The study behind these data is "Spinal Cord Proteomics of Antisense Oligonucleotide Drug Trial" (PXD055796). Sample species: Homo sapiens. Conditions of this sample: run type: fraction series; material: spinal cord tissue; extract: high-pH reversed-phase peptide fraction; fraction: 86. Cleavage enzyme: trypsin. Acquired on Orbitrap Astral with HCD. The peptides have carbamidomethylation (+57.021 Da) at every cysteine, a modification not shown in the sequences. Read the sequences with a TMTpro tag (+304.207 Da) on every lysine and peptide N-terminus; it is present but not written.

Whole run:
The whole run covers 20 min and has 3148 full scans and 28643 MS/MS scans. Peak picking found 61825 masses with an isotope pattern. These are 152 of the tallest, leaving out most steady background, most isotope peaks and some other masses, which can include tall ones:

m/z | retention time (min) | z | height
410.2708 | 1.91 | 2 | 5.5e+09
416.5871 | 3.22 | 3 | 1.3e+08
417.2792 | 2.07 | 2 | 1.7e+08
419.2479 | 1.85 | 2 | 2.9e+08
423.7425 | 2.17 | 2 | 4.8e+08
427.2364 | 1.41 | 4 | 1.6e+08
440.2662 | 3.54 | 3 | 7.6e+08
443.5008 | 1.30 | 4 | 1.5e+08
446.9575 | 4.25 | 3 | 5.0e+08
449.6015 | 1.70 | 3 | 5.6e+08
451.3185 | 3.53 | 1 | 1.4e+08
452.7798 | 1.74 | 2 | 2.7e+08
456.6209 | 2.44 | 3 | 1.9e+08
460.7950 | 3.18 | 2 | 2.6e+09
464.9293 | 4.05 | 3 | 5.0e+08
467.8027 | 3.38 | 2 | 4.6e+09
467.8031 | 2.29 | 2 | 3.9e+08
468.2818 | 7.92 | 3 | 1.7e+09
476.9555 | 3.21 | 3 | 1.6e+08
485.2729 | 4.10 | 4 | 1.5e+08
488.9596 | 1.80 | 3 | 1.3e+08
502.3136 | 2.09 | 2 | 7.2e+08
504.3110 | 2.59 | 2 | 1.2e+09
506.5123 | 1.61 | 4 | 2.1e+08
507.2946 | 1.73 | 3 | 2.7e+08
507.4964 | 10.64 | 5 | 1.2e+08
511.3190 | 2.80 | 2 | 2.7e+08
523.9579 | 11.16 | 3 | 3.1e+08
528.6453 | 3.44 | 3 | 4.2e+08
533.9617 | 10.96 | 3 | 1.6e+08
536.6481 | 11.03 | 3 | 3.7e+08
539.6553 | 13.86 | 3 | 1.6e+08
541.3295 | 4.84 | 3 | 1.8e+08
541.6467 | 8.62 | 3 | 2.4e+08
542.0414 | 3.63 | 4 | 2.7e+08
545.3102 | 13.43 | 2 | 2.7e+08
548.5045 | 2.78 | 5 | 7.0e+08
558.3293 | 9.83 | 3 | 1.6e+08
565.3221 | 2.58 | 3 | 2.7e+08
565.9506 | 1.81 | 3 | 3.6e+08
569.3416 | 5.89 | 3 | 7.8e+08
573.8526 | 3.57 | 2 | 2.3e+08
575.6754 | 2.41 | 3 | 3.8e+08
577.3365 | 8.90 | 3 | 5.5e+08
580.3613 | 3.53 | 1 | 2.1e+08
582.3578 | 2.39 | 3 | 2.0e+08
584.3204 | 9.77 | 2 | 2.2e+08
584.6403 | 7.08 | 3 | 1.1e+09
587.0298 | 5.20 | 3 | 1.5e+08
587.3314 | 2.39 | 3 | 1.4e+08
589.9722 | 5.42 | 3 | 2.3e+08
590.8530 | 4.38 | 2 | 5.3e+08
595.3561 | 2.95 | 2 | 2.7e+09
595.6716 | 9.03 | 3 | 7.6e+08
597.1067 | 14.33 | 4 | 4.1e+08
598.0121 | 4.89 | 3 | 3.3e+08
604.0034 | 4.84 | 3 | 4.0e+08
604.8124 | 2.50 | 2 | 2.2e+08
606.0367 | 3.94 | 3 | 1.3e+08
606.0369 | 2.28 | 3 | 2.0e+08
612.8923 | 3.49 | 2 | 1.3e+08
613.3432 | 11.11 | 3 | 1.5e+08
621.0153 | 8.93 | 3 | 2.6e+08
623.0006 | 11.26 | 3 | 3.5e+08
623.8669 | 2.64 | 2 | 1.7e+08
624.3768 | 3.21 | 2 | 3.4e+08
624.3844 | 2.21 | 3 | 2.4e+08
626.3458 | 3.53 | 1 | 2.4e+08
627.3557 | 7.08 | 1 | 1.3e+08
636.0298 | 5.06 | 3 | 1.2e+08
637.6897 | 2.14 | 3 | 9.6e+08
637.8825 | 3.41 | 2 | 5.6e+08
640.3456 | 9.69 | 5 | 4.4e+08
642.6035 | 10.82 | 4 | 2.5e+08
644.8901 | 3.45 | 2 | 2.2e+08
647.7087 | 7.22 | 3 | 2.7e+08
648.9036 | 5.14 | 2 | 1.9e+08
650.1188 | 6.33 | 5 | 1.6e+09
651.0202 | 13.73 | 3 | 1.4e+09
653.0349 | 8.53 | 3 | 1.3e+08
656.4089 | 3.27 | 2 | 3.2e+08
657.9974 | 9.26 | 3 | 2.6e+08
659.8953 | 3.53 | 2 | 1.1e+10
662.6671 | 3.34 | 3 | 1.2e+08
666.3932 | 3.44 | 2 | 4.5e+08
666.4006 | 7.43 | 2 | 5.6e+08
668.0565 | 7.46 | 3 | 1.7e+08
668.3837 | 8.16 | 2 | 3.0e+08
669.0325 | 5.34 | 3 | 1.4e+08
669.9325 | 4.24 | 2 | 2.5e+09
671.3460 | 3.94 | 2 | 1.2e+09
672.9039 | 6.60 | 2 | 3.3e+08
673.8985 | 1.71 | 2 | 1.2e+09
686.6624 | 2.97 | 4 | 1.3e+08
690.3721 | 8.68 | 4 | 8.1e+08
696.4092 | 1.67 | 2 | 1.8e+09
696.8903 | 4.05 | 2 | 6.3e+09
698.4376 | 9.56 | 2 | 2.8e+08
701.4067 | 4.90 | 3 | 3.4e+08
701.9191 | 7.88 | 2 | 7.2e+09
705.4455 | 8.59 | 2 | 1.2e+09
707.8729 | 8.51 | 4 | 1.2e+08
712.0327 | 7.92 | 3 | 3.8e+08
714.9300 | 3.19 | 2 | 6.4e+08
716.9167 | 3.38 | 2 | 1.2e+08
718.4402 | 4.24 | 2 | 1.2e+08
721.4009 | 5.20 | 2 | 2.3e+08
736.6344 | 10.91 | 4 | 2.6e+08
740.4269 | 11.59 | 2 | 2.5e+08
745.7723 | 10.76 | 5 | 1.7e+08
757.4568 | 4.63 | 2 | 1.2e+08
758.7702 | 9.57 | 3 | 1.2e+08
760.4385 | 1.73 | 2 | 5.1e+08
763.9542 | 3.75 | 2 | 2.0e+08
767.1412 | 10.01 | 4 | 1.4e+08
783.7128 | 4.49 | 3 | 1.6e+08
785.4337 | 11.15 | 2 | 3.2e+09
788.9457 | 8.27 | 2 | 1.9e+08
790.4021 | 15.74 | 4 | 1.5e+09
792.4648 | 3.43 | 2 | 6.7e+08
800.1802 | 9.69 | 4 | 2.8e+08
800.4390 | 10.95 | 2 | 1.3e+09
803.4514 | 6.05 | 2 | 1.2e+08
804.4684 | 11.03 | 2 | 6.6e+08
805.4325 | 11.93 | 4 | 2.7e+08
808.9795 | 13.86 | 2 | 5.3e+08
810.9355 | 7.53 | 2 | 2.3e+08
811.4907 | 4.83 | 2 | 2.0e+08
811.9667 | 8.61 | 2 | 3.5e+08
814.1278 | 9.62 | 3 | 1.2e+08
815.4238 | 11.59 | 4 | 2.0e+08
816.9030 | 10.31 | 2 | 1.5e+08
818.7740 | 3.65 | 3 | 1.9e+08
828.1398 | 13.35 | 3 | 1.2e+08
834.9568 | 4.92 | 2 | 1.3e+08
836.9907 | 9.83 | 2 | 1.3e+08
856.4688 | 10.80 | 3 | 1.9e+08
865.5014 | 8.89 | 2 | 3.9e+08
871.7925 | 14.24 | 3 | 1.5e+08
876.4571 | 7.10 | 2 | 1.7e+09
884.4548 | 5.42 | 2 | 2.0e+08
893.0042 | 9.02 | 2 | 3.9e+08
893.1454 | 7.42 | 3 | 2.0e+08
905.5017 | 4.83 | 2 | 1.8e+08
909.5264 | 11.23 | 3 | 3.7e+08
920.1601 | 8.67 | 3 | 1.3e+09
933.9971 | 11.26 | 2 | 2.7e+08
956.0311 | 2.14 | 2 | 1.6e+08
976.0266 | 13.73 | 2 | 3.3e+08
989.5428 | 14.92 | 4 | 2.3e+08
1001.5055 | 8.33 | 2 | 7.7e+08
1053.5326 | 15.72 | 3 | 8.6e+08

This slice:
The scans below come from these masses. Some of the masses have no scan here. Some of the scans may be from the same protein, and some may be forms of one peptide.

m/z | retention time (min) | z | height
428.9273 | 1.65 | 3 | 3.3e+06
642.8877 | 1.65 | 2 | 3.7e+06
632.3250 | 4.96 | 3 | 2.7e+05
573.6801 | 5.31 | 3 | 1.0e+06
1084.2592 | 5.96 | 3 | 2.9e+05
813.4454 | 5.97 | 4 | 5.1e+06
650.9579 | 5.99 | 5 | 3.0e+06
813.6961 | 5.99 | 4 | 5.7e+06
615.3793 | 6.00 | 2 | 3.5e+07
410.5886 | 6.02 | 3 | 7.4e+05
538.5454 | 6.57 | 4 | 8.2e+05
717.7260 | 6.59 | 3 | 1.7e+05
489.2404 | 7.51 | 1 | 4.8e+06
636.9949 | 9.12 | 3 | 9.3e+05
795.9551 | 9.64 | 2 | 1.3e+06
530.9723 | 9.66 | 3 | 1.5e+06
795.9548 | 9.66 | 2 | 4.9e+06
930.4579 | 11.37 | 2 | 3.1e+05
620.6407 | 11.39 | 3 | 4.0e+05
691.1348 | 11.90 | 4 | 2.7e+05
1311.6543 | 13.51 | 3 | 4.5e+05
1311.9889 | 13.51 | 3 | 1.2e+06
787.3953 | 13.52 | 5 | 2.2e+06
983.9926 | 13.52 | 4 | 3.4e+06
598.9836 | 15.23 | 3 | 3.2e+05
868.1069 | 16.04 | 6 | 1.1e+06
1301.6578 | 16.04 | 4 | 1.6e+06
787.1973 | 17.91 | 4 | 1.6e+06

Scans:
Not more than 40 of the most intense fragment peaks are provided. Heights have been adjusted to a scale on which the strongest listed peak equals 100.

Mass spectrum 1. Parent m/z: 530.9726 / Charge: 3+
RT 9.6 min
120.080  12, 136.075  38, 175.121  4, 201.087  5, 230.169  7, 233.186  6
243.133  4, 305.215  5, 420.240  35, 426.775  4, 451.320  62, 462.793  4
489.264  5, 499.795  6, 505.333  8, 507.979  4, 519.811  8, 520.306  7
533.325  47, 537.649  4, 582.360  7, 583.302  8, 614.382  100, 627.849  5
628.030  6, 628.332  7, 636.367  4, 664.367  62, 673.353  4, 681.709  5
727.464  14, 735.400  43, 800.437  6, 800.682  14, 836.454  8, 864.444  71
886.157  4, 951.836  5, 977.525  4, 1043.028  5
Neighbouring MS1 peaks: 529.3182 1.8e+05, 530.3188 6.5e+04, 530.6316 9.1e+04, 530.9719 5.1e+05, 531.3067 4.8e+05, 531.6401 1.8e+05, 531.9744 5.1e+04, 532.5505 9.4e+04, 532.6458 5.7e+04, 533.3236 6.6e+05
Call: DIMAEIYK
Conf.: 99%
Source protein: Cathepsin B (CTSB, P07858)
Identified fragments:
451.320,y1
614.382,y2
727.464,y3
420.240,b1
533.325,b2
664.367,b3
735.400,b4
864.444,b5
977.525,b6
505.333,a2
636.367,a3
201.087,internal AE
243.133,internal EI
136.075,imm. Y
305.215,intact tag

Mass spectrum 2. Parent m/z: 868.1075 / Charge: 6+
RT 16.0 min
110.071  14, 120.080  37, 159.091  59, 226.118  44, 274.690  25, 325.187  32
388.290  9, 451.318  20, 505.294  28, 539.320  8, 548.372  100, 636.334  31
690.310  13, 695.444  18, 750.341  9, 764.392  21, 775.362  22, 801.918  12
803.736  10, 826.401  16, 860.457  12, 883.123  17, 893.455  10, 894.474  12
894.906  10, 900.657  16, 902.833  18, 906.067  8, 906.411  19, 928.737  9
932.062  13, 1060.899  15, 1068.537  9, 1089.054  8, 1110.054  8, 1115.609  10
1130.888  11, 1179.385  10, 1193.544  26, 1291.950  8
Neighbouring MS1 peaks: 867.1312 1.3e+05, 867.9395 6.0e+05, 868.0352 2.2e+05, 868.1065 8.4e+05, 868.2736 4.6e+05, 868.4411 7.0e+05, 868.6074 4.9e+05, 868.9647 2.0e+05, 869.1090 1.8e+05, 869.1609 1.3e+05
Call: EAMQQADDWLGVPQVITPEEIIHPDVDEHSVMTYLSQFPK via the M+2 peak
Conf.: 60%
Source protein: Filamin-B (FLNB, O75369), if the peptide is right
Identified fragments:
451.318,y1
548.372,y2
274.690,y2²⁺
695.444,y3
505.294,b2
636.334,b3
764.392,b4
1193.544,b8
226.118,internal PQ
325.187,internal VPQ
539.320,internal PQVIT
110.071,imm. H
120.080,imm. F
159.091,imm. W

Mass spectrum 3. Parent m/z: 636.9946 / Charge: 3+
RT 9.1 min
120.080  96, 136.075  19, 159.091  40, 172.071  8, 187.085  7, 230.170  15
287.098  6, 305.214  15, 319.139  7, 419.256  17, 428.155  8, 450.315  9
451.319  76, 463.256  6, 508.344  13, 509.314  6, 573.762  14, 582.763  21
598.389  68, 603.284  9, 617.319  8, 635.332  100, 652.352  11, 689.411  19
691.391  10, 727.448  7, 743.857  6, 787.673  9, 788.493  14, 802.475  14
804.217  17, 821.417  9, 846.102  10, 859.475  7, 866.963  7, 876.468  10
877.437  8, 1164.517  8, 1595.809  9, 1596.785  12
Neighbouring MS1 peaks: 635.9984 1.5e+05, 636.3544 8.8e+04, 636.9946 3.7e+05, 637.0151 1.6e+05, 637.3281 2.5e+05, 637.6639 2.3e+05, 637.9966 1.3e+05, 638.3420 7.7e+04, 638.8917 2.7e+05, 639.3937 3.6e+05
Call: NTDWGDNGFFK
Conf.: 99%
Source protein: Cathepsin B (CTSB, P07858)
Identified fragments:
451.319,y1
598.389,y2
802.475,y4
419.256,b1
635.332,b3
821.417,b4
1164.517,b8
727.448,y3-H2O
617.319,b3-H2O
172.071,internal NG
287.098,internal GDN
319.139,internal NGF
120.080,imm. F
159.091,imm. W
305.214,intact tag

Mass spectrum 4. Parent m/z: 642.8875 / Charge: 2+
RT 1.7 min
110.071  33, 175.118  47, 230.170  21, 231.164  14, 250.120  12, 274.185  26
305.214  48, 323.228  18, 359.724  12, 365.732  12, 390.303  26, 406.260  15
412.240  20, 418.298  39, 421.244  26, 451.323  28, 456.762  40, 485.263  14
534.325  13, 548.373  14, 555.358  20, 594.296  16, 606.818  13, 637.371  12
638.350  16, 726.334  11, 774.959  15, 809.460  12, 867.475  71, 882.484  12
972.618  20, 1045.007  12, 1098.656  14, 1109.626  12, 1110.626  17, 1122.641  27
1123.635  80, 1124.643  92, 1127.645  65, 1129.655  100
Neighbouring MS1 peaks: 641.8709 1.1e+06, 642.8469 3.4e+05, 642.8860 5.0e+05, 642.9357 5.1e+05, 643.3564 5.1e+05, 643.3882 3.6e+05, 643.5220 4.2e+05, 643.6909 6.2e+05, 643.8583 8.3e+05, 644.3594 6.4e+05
Call: IHASQAVVR
Conf.: 99%
Source protein: Cell adhesion molecule 4 (CADM4, Q8NFZ8)
Identified fragments:
175.118,y1
274.185,y2
867.475,y8
418.298,b1
555.358,b2
421.244,b5²⁺
456.762,b6²⁺
412.240,b5-H2O²⁺
390.303,a1
110.071,imm. H
305.214,intact tag

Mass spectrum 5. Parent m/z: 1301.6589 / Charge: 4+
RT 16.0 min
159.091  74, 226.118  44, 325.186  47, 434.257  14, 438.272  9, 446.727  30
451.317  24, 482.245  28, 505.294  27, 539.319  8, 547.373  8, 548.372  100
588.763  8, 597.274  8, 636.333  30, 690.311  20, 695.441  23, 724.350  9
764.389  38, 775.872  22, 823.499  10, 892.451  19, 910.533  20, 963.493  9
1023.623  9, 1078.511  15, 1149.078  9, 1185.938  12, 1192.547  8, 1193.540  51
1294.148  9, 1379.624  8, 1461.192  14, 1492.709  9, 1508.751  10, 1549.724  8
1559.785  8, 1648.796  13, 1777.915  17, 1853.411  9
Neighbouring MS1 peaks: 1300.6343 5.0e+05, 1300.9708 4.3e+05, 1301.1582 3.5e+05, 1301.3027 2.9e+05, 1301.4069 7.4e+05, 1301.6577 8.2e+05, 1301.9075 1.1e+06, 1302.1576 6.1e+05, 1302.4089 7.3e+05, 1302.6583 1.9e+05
Call: EAMQQADDWLGVPQVITPEEIIHPDVDEHSVMTYLSQFPK via the M+2 peak
Conf.: 90%
Source protein: Filamin-B (FLNB, O75369)
Identified fragments:
451.317,y1
548.372,y2
695.441,y3
823.499,y4
910.533,y5
1023.623,y6
1149.078,y17²⁺
434.257,b1
505.294,b2
636.333,b3
764.389,b4
892.451,b5
963.493,b6
1078.511,b7
1193.540,b8
1379.624,b9
1492.709,b10
1549.724,b11
1648.796,b12
226.118,internal PQ
325.186,internal VPQ
438.272,internal PQVI
539.319,internal PQVIT
159.091,imm. W

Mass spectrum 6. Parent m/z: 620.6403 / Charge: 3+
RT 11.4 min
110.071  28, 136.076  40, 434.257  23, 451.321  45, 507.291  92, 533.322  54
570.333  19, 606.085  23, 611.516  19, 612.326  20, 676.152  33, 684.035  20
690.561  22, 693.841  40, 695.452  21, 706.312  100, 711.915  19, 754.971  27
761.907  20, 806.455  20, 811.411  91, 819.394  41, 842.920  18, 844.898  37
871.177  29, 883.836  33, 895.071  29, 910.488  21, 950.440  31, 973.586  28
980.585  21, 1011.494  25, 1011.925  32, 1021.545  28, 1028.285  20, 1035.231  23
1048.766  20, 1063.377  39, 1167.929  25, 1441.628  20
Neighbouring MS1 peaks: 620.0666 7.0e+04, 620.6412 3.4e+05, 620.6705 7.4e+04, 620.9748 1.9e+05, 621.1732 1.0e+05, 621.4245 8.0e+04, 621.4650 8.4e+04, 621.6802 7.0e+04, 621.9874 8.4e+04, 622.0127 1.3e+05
Call: EVYDVMLGCWQR
Conf.: 99%
Source protein: NT-3 growth factor receptor (NTRK3, Q16288)
Identified fragments:
706.312,y5
819.394,y6
950.440,y7
434.257,b1
533.322,b2
811.411,b4
910.488,b5
136.076,imm. Y

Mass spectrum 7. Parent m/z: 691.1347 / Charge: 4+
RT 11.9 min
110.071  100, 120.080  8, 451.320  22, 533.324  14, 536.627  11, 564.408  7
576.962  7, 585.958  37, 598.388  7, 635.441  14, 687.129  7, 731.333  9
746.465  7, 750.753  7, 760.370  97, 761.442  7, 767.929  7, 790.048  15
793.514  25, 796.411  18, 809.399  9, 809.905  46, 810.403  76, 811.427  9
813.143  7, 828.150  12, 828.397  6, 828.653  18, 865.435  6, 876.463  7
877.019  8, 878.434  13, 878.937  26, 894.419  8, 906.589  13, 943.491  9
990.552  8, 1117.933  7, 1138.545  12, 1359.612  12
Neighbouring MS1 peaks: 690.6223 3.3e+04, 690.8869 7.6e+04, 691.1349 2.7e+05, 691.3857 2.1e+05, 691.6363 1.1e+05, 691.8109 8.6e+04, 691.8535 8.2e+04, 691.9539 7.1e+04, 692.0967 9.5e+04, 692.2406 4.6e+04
Call: LDLDDGRWEDVHVITGALK via the M+1 peak
Conf.: 99%
Source protein: Rho GTPase-activating protein 27 (ARHGAP27, Q6ZUM4)
Identified fragments:
451.320,y1
564.408,y2
635.441,y3
793.514,y5
906.589,y6
533.324,b2
761.442,b4
876.463,b5
760.370,b10²⁺
809.905,b11²⁺
878.434,b12²⁺
585.958,b12³⁺
110.071,imm. H
810.403,b11²⁺ isotope
878.937,b12²⁺ isotope

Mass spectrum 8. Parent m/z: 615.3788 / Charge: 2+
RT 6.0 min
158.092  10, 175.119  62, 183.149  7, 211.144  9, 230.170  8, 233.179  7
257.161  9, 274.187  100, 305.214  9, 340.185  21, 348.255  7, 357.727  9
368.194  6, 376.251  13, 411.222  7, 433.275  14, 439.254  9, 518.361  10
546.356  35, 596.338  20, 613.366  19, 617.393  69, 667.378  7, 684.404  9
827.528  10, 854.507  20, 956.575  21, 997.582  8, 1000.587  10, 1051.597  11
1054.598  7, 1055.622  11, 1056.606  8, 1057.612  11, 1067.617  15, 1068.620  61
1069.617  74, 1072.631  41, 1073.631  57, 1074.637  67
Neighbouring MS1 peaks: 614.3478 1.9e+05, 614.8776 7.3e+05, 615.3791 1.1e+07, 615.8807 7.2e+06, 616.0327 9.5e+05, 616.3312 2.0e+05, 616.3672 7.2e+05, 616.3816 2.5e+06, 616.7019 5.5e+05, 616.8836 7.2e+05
Call: AGLAPLEVR
Conf.: 99%
Source protein: Filamin-B (FLNB, O75369)
Identified fragments:
175.119,y1
274.187,y2
613.366,y5
684.404,y6
854.507,y8
376.251,b1
433.275,b2
546.356,b3
617.393,b4
827.528,b6
956.575,b7
158.092,y1-NH3
257.161,y2-NH3
596.338,y5-NH3
667.378,y6-NH3
348.255,a1
518.361,a3
183.149,internal PL-CO
211.144,internal PL
340.185,internal PLE
411.222,internal APLE
439.254,internal PLEV
305.214,intact tag

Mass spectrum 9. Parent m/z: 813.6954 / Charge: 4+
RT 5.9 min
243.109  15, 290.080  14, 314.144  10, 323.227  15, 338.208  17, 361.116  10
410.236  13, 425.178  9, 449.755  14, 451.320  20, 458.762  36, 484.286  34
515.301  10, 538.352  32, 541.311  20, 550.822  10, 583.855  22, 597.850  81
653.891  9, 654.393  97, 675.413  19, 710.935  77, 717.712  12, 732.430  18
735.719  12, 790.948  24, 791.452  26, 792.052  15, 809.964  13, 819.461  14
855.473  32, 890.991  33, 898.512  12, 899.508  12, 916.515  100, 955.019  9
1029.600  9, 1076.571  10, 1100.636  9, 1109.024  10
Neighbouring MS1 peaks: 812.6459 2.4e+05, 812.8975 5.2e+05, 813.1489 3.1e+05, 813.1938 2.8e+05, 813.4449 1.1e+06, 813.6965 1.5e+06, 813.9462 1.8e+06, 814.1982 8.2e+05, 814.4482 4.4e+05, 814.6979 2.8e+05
Call: KDDGGIIICEAQNQALPSGHSK via the M+1 peak
Conf.: 90%
Source protein: Cell adhesion molecule 4 (CADM4, Q8NFZ8)
Identified fragments:
451.320,y1
538.352,y2
675.413,y3
338.208,y3²⁺
732.430,y4
819.461,y5
410.236,y5²⁺
916.515,y6
458.762,y6²⁺
1029.600,y7
515.301,y7²⁺
1100.636,y8
550.822,y8²⁺
484.286,b3²⁺
541.311,b5²⁺
597.850,b6²⁺
654.393,b7²⁺
710.935,b8²⁺
790.948,b9²⁺
855.473,b10²⁺
890.991,b11²⁺
955.019,b12²⁺
898.512,y6-H2O
449.755,y6-H2O²⁺
1076.571,y17-H2O²⁺
243.109,internal QN
290.080,internal CE
314.144,internal AQN
361.116,internal CEA
791.452,b9²⁺ isotope
899.508,y6-H2O isotope

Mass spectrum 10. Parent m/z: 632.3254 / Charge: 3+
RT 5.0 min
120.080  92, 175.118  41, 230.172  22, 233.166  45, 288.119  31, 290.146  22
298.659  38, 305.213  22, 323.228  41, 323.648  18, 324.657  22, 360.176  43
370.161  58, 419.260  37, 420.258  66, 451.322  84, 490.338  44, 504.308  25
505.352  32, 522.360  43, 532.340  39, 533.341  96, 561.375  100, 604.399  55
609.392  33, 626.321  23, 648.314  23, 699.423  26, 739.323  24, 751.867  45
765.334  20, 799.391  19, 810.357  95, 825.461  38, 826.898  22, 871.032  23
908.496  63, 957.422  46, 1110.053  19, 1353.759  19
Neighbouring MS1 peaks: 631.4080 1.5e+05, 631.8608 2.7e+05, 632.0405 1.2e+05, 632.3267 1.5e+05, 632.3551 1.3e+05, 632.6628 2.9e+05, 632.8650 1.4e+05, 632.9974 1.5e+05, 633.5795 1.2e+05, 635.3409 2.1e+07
Call: CNCAFLESSAK
Conf.: 98%
Source protein: Ras-related protein Rap-1A (RAP1A, P62834)
Identified fragments:
451.322,y1
522.360,y2
609.392,y3
825.461,y5
739.323,b3
810.357,b4
957.422,b5
626.321,precursor-H2O³⁺
120.080,imm. F
305.213,intact tag

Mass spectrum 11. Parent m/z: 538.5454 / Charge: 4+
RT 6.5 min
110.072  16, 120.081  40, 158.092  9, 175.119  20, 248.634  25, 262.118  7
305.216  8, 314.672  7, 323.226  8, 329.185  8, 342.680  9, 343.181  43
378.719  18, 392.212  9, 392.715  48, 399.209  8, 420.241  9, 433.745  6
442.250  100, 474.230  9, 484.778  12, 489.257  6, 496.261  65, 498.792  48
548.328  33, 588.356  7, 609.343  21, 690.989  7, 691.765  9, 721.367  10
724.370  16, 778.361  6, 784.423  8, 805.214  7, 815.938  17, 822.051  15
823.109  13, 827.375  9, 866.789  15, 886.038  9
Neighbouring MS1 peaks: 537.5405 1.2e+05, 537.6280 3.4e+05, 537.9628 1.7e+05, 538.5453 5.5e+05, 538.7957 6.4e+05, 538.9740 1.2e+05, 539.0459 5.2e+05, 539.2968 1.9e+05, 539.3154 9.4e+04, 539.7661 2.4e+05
Call: DAHGVVIVFNADIPSHR
Conf.: 99%
Source protein: Intraflagellar transport protein 22 homolog (IFT22, Q9H7X7)
Identified fragments:
175.119,y1
399.209,y3
496.261,y4
248.634,y4²⁺
609.343,y5
724.370,y6
420.241,b1
314.672,b3²⁺
343.181,b4²⁺
784.423,b5
392.715,b5²⁺
442.250,b6²⁺
498.792,b7²⁺
548.328,b8²⁺
158.092,y1-NH3
262.118,internal FN
110.072,imm. H
120.081,imm. F
305.216,intact tag

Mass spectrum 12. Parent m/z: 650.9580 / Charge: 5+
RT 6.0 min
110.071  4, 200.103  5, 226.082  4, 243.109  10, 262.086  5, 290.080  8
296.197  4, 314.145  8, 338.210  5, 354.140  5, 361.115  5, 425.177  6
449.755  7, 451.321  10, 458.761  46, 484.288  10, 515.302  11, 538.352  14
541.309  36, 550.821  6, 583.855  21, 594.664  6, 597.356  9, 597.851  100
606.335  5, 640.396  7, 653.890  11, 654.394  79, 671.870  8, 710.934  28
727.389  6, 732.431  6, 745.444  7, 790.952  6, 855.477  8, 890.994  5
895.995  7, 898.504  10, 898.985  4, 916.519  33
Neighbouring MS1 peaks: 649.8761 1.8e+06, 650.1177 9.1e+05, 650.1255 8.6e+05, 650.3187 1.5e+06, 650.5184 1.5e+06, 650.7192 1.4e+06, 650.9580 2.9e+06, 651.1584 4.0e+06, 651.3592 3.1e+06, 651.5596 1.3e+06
Call: KDDGGIIICEAQNQALPSGHSK
Conf.: 99%
Source protein: Cell adhesion molecule 4 (CADM4, Q8NFZ8)
Identified fragments:
451.321,y1
538.352,y2
338.210,y3²⁺
732.431,y4
916.519,y6
458.761,y6²⁺
515.302,y7²⁺
550.821,y8²⁺
671.870,y10²⁺
484.288,b3²⁺
541.309,b5²⁺
597.851,b6²⁺
654.394,b7²⁺
710.934,b8²⁺
790.952,b9²⁺
855.477,b10²⁺
890.994,b11²⁺
898.504,y6-H2O
449.755,y6-H2O²⁺
606.335,y9-NH3²⁺
727.389,y11-NH3²⁺
200.103,internal AQ
243.109,internal QN
262.086,internal CE-CO
290.080,internal CE
314.145,internal AQN
361.115,internal CEA
110.071,imm. H

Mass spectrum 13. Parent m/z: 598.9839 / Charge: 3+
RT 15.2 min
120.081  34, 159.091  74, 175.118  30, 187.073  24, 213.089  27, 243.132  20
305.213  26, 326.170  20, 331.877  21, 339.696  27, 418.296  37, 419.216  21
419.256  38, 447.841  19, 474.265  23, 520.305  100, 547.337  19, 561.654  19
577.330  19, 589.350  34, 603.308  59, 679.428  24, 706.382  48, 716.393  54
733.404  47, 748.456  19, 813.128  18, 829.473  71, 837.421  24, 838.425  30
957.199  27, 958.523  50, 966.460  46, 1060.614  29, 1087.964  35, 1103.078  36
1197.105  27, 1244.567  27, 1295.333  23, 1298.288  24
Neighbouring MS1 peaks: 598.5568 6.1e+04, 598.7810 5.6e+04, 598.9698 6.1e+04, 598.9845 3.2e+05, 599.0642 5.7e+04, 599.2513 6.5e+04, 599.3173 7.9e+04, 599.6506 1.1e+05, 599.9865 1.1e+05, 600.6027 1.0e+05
Call: NTWMELLEEAVR
Conf.: 99%
Source protein: Isoform 2 of Rho guanine nucleotide exchange factor 11 (ARHGEF11, O15085-2) (or a close relative)
Identified fragments:
175.118,y1
474.265,y4
603.308,y5
716.393,y6
829.473,y7
958.523,y8
419.256,b1
520.305,b2
706.382,b3
837.421,b4
966.460,b5
243.132,internal EL
159.091,imm. W
305.213,intact tag

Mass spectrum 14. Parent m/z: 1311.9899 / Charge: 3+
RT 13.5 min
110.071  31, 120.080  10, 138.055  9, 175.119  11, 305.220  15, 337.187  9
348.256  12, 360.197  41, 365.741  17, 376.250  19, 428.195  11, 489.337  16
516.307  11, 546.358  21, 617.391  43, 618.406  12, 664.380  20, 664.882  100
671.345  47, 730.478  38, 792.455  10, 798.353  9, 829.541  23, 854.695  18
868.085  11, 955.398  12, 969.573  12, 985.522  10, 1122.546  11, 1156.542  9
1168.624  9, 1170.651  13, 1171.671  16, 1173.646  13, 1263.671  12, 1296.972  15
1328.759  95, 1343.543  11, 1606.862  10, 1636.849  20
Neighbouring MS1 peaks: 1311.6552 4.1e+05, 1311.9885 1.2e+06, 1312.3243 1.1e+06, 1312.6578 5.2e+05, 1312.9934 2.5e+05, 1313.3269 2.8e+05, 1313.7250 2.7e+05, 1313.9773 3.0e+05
Call: ALGALVDSCAPGLCPDWESWDPQKPVDNAR via the M+1 peak
Conf.: 90%
Source protein: Filamin-B (FLNB, O75369)
Identified fragments:
175.119,y1
360.197,y3
671.345,y6
1328.759,y9
664.882,y9²⁺
1122.546,y16²⁺
376.250,b1
489.337,b2
546.358,b3
617.391,b4
730.478,b5
829.541,b6
348.256,a1
428.195,internal PGLC
969.573,internal PQKPVD

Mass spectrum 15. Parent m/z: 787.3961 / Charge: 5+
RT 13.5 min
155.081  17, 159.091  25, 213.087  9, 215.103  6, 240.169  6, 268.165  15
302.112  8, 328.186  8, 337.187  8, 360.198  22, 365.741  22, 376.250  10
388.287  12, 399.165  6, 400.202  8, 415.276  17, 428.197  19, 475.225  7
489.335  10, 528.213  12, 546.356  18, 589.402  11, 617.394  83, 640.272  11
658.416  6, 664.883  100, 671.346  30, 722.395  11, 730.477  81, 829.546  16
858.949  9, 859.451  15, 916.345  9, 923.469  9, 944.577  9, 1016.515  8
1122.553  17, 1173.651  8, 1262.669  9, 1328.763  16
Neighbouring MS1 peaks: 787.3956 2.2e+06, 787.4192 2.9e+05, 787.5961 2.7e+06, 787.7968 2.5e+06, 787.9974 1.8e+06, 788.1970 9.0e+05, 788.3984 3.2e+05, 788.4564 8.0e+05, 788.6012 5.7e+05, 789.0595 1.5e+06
Call: ALGALVDSCAPGLCPDWESWDPQKPVDNAR
Conf.: 99%
Source protein: Filamin-B (FLNB, O75369)
Identified fragments:
360.198,y3
475.225,y4
671.346,y6
1328.763,y9
664.883,y9²⁺
722.395,y10²⁺
858.949,y12²⁺
923.469,y13²⁺
1016.515,y14²⁺
1122.553,y16²⁺
376.250,b1
489.335,b2
546.356,b3
617.394,b4
730.477,b5
829.546,b6
944.577,b7
1262.669,b10
589.402,a4
155.081,internal PG
213.087,internal PD
215.103,internal VD
268.165,internal PGL
302.112,internal DW
328.186,internal LVD
399.165,internal PDW
428.197,internal PGLC
640.272,internal PGLCPD
658.416,internal PQK
159.091,imm. W
859.451,y12²⁺ isotope

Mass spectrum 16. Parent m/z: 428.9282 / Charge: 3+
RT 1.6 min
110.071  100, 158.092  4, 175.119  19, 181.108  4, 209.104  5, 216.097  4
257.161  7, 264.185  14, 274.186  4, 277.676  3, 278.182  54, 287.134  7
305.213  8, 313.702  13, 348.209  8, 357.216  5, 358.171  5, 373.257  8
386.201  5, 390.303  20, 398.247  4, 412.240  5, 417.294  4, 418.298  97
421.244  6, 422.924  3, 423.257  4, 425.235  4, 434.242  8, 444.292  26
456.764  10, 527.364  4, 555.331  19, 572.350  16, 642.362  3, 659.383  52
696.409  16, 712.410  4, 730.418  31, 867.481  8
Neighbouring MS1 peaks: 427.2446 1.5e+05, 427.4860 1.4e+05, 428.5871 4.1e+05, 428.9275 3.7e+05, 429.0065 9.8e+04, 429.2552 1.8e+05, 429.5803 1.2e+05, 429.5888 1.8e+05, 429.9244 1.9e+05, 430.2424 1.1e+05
The same neutral mass as scan 4, at another charge and at about the same time. The peaks in common include scan 4's b1, b5²⁺, b6²⁺, y1, y2 and y8.
Call: IHASQAVVR
Conf.: 99%
Source protein: Cell adhesion molecule 4 (CADM4, Q8NFZ8)
Identified fragments:
175.119,y1
274.186,y2
373.257,y3
444.292,y4
572.350,y5
659.383,y6
730.418,y7
867.481,y8
434.242,y8²⁺
418.298,b1
278.182,b2²⁺
313.702,b3²⁺
357.216,b4²⁺
421.244,b5²⁺
456.764,b6²⁺
158.092,y1-NH3
257.161,y2-NH3
642.362,y6-NH3
712.410,y7-H2O
425.235,y8-H2O²⁺
348.209,b4-H2O²⁺
412.240,b5-H2O²⁺
390.303,a1
527.364,a2
422.924,precursor-H2O³⁺
181.108,internal HA-CO
209.104,internal HA
216.097,internal SQ
287.134,internal ASQ
358.171,internal ASQA
386.201,internal SQAV
110.071,imm. H
305.213,intact tag
423.257,precursor-H2O³⁺ isotope

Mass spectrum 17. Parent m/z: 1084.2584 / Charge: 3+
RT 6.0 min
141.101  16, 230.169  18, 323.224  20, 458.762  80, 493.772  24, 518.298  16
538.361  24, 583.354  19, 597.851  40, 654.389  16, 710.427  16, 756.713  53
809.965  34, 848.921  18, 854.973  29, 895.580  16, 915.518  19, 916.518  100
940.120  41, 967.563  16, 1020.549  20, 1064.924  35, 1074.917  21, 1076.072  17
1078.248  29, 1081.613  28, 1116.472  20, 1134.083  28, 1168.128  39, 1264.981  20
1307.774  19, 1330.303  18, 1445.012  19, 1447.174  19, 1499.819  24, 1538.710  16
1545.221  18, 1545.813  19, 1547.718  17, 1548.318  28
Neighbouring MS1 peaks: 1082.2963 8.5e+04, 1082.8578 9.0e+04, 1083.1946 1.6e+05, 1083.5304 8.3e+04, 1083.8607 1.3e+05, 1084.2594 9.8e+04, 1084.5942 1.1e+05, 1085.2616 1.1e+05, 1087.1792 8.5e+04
Same neutral mass as scan 12, at another charge and at about the same time. Recurring here: scan 12's b6²⁺, b7²⁺, y6 and y6²⁺.
Call: KDDGGIIICEAQNQALPSGHSK
Conf.: 90%
Source protein: Cell adhesion molecule 4 (CADM4, Q8NFZ8)
Identified fragments:
916.518,y6
458.762,y6²⁺
967.563,b3
1081.613,b5
597.851,b6²⁺
1307.774,b7
654.389,b7²⁺
1076.072,b14²⁺
1168.128,b16²⁺
1134.083,y19-NH3²⁺
1078.248,precursor-H2O³⁺

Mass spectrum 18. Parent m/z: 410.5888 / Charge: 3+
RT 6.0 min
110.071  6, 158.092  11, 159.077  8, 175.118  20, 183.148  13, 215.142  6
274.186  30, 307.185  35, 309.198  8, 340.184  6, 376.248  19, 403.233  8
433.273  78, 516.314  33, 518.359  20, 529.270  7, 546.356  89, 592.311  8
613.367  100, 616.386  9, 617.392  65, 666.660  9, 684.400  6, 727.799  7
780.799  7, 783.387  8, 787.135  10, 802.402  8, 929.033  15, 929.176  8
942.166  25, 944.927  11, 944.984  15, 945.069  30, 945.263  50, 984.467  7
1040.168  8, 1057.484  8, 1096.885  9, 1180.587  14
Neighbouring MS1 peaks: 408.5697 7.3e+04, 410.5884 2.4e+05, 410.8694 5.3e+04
The same neutral mass as scan 8, in a different charge state and at about the same time. Shared peaks include scan 8's b1, b2, b3, b4, y1, y2, y5 and y6.
Call: AGLAPLEVR
Conf.: 99%
Source protein: Filamin-B (FLNB, O75369)
Identified fragments:
175.118,y1
274.186,y2
403.233,y3
516.314,y4
613.367,y5
307.185,y5²⁺
684.400,y6
376.248,b1
433.273,b2
546.356,b3
617.392,b4
158.092,y1-NH3
518.359,a3
340.184,internal PLE

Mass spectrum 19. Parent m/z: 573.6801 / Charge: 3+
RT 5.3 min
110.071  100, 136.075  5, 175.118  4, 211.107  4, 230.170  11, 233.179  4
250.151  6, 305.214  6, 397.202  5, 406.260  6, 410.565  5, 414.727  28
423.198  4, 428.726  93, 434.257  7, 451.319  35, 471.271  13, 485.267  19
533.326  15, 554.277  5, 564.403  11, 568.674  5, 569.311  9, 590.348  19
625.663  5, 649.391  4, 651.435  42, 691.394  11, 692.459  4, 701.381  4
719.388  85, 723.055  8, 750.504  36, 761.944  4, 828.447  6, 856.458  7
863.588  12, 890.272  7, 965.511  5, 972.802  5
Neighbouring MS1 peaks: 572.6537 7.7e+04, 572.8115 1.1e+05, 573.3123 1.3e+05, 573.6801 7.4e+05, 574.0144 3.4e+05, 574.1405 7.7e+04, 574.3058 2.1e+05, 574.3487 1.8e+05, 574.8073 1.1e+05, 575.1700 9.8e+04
Call: EVGEHLVSIK
Conf.: 99%
Source protein: Filamin-B (FLNB, O75369)
Identified fragments:
451.319,y1
564.403,y2
651.435,y3
750.504,y4
863.588,y5
434.257,b1
533.326,b2
590.348,b3
719.388,b4
428.726,b5²⁺
485.267,b6²⁺
701.381,b4-H2O
569.311,b8-H2O²⁺
406.260,a1
691.394,a4
423.198,internal VGEH
110.071,imm. H
305.214,intact tag

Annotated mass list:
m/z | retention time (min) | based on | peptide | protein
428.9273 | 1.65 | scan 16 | IHASQAVVR | CADM4
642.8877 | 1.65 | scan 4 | IHASQAVVR | CADM4
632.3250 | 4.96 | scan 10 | CNCAFLESSAK | RAP1A
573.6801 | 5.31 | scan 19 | EVGEHLVSIK | FLNB
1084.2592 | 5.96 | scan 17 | KDDGGIIICEAQNQALPSGHSK | CADM4
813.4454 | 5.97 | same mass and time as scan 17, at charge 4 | KDDGGIIICEAQNQALPSGHSK | CADM4
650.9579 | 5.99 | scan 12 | KDDGGIIICEAQNQALPSGHSK | CADM4
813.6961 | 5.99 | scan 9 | KDDGGIIICEAQNQALPSGHSK via the M+1 peak | CADM4
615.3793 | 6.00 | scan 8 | AGLAPLEVR | FLNB
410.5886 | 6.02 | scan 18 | AGLAPLEVR | FLNB
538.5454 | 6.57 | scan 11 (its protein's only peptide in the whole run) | DAHGVVIVFNADIPSHR | IFT22 (rests on one peptide)
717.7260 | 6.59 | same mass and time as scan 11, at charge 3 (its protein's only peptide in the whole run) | DAHGVVIVFNADIPSHR | IFT22 (rests on one peptide)
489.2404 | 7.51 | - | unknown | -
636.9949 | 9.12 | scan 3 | NTDWGDNGFFK | CTSB
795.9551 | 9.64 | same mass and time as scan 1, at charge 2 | DIMAEIYK | CTSB
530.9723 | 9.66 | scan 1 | DIMAEIYK | CTSB
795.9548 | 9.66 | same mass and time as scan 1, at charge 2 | DIMAEIYK | CTSB
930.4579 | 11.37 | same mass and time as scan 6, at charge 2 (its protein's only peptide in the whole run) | EVYDVMLGCWQR | NTRK3 (rests on one peptide)
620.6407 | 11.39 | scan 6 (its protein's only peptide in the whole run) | EVYDVMLGCWQR | NTRK3 (rests on one peptide)
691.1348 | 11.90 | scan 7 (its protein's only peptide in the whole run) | LDLDDGRWEDVHVITGALK via the M+1 peak | ARHGAP27 (rests on one peptide)
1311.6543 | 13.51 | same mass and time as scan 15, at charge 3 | ALGALVDSCAPGLCPDWESWDPQKPVDNAR | FLNB
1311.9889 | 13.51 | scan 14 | ALGALVDSCAPGLCPDWESWDPQKPVDNAR via the M+1 peak | FLNB
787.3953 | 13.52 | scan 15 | ALGALVDSCAPGLCPDWESWDPQKPVDNAR | FLNB
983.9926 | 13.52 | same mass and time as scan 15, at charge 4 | ALGALVDSCAPGLCPDWESWDPQKPVDNAR | FLNB
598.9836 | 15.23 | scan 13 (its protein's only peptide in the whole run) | NTWMELLEEAVR | ARHGEF11 (or a close relative) (rests on one peptide)
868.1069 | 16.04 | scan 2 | EAMQQADDWLGVPQVITPEEIIHPDVDEHSVMTYLSQFPK via the M+2 peak (uncertain) | FLNB, if the peptide is right
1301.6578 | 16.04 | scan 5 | EAMQQADDWLGVPQVITPEEIIHPDVDEHSVMTYLSQFPK via the M+2 peak | FLNB
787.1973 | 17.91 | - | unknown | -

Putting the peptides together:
- Scans 1 and 3: 2 peptides of Cathepsin B (CTSB, P07858). These scans cover residues 238-245 and 301-311 of its 339 residues.
- Scans 4, 9, 12, 16 and 17: 2 peptides of Cell adhesion molecule 4 (CADM4, Q8NFZ8). These scans cover residues 191-212 and 228-236 of its 388 residues.
- Scans 5, 8, 14, 15, 18 and 19: 4 peptides of Filamin-B (FLNB, O75369). These scans cover residues 170-239, 1450-1458 and 1970-1979 of its 2602 residues. Scan 2 may belong here too.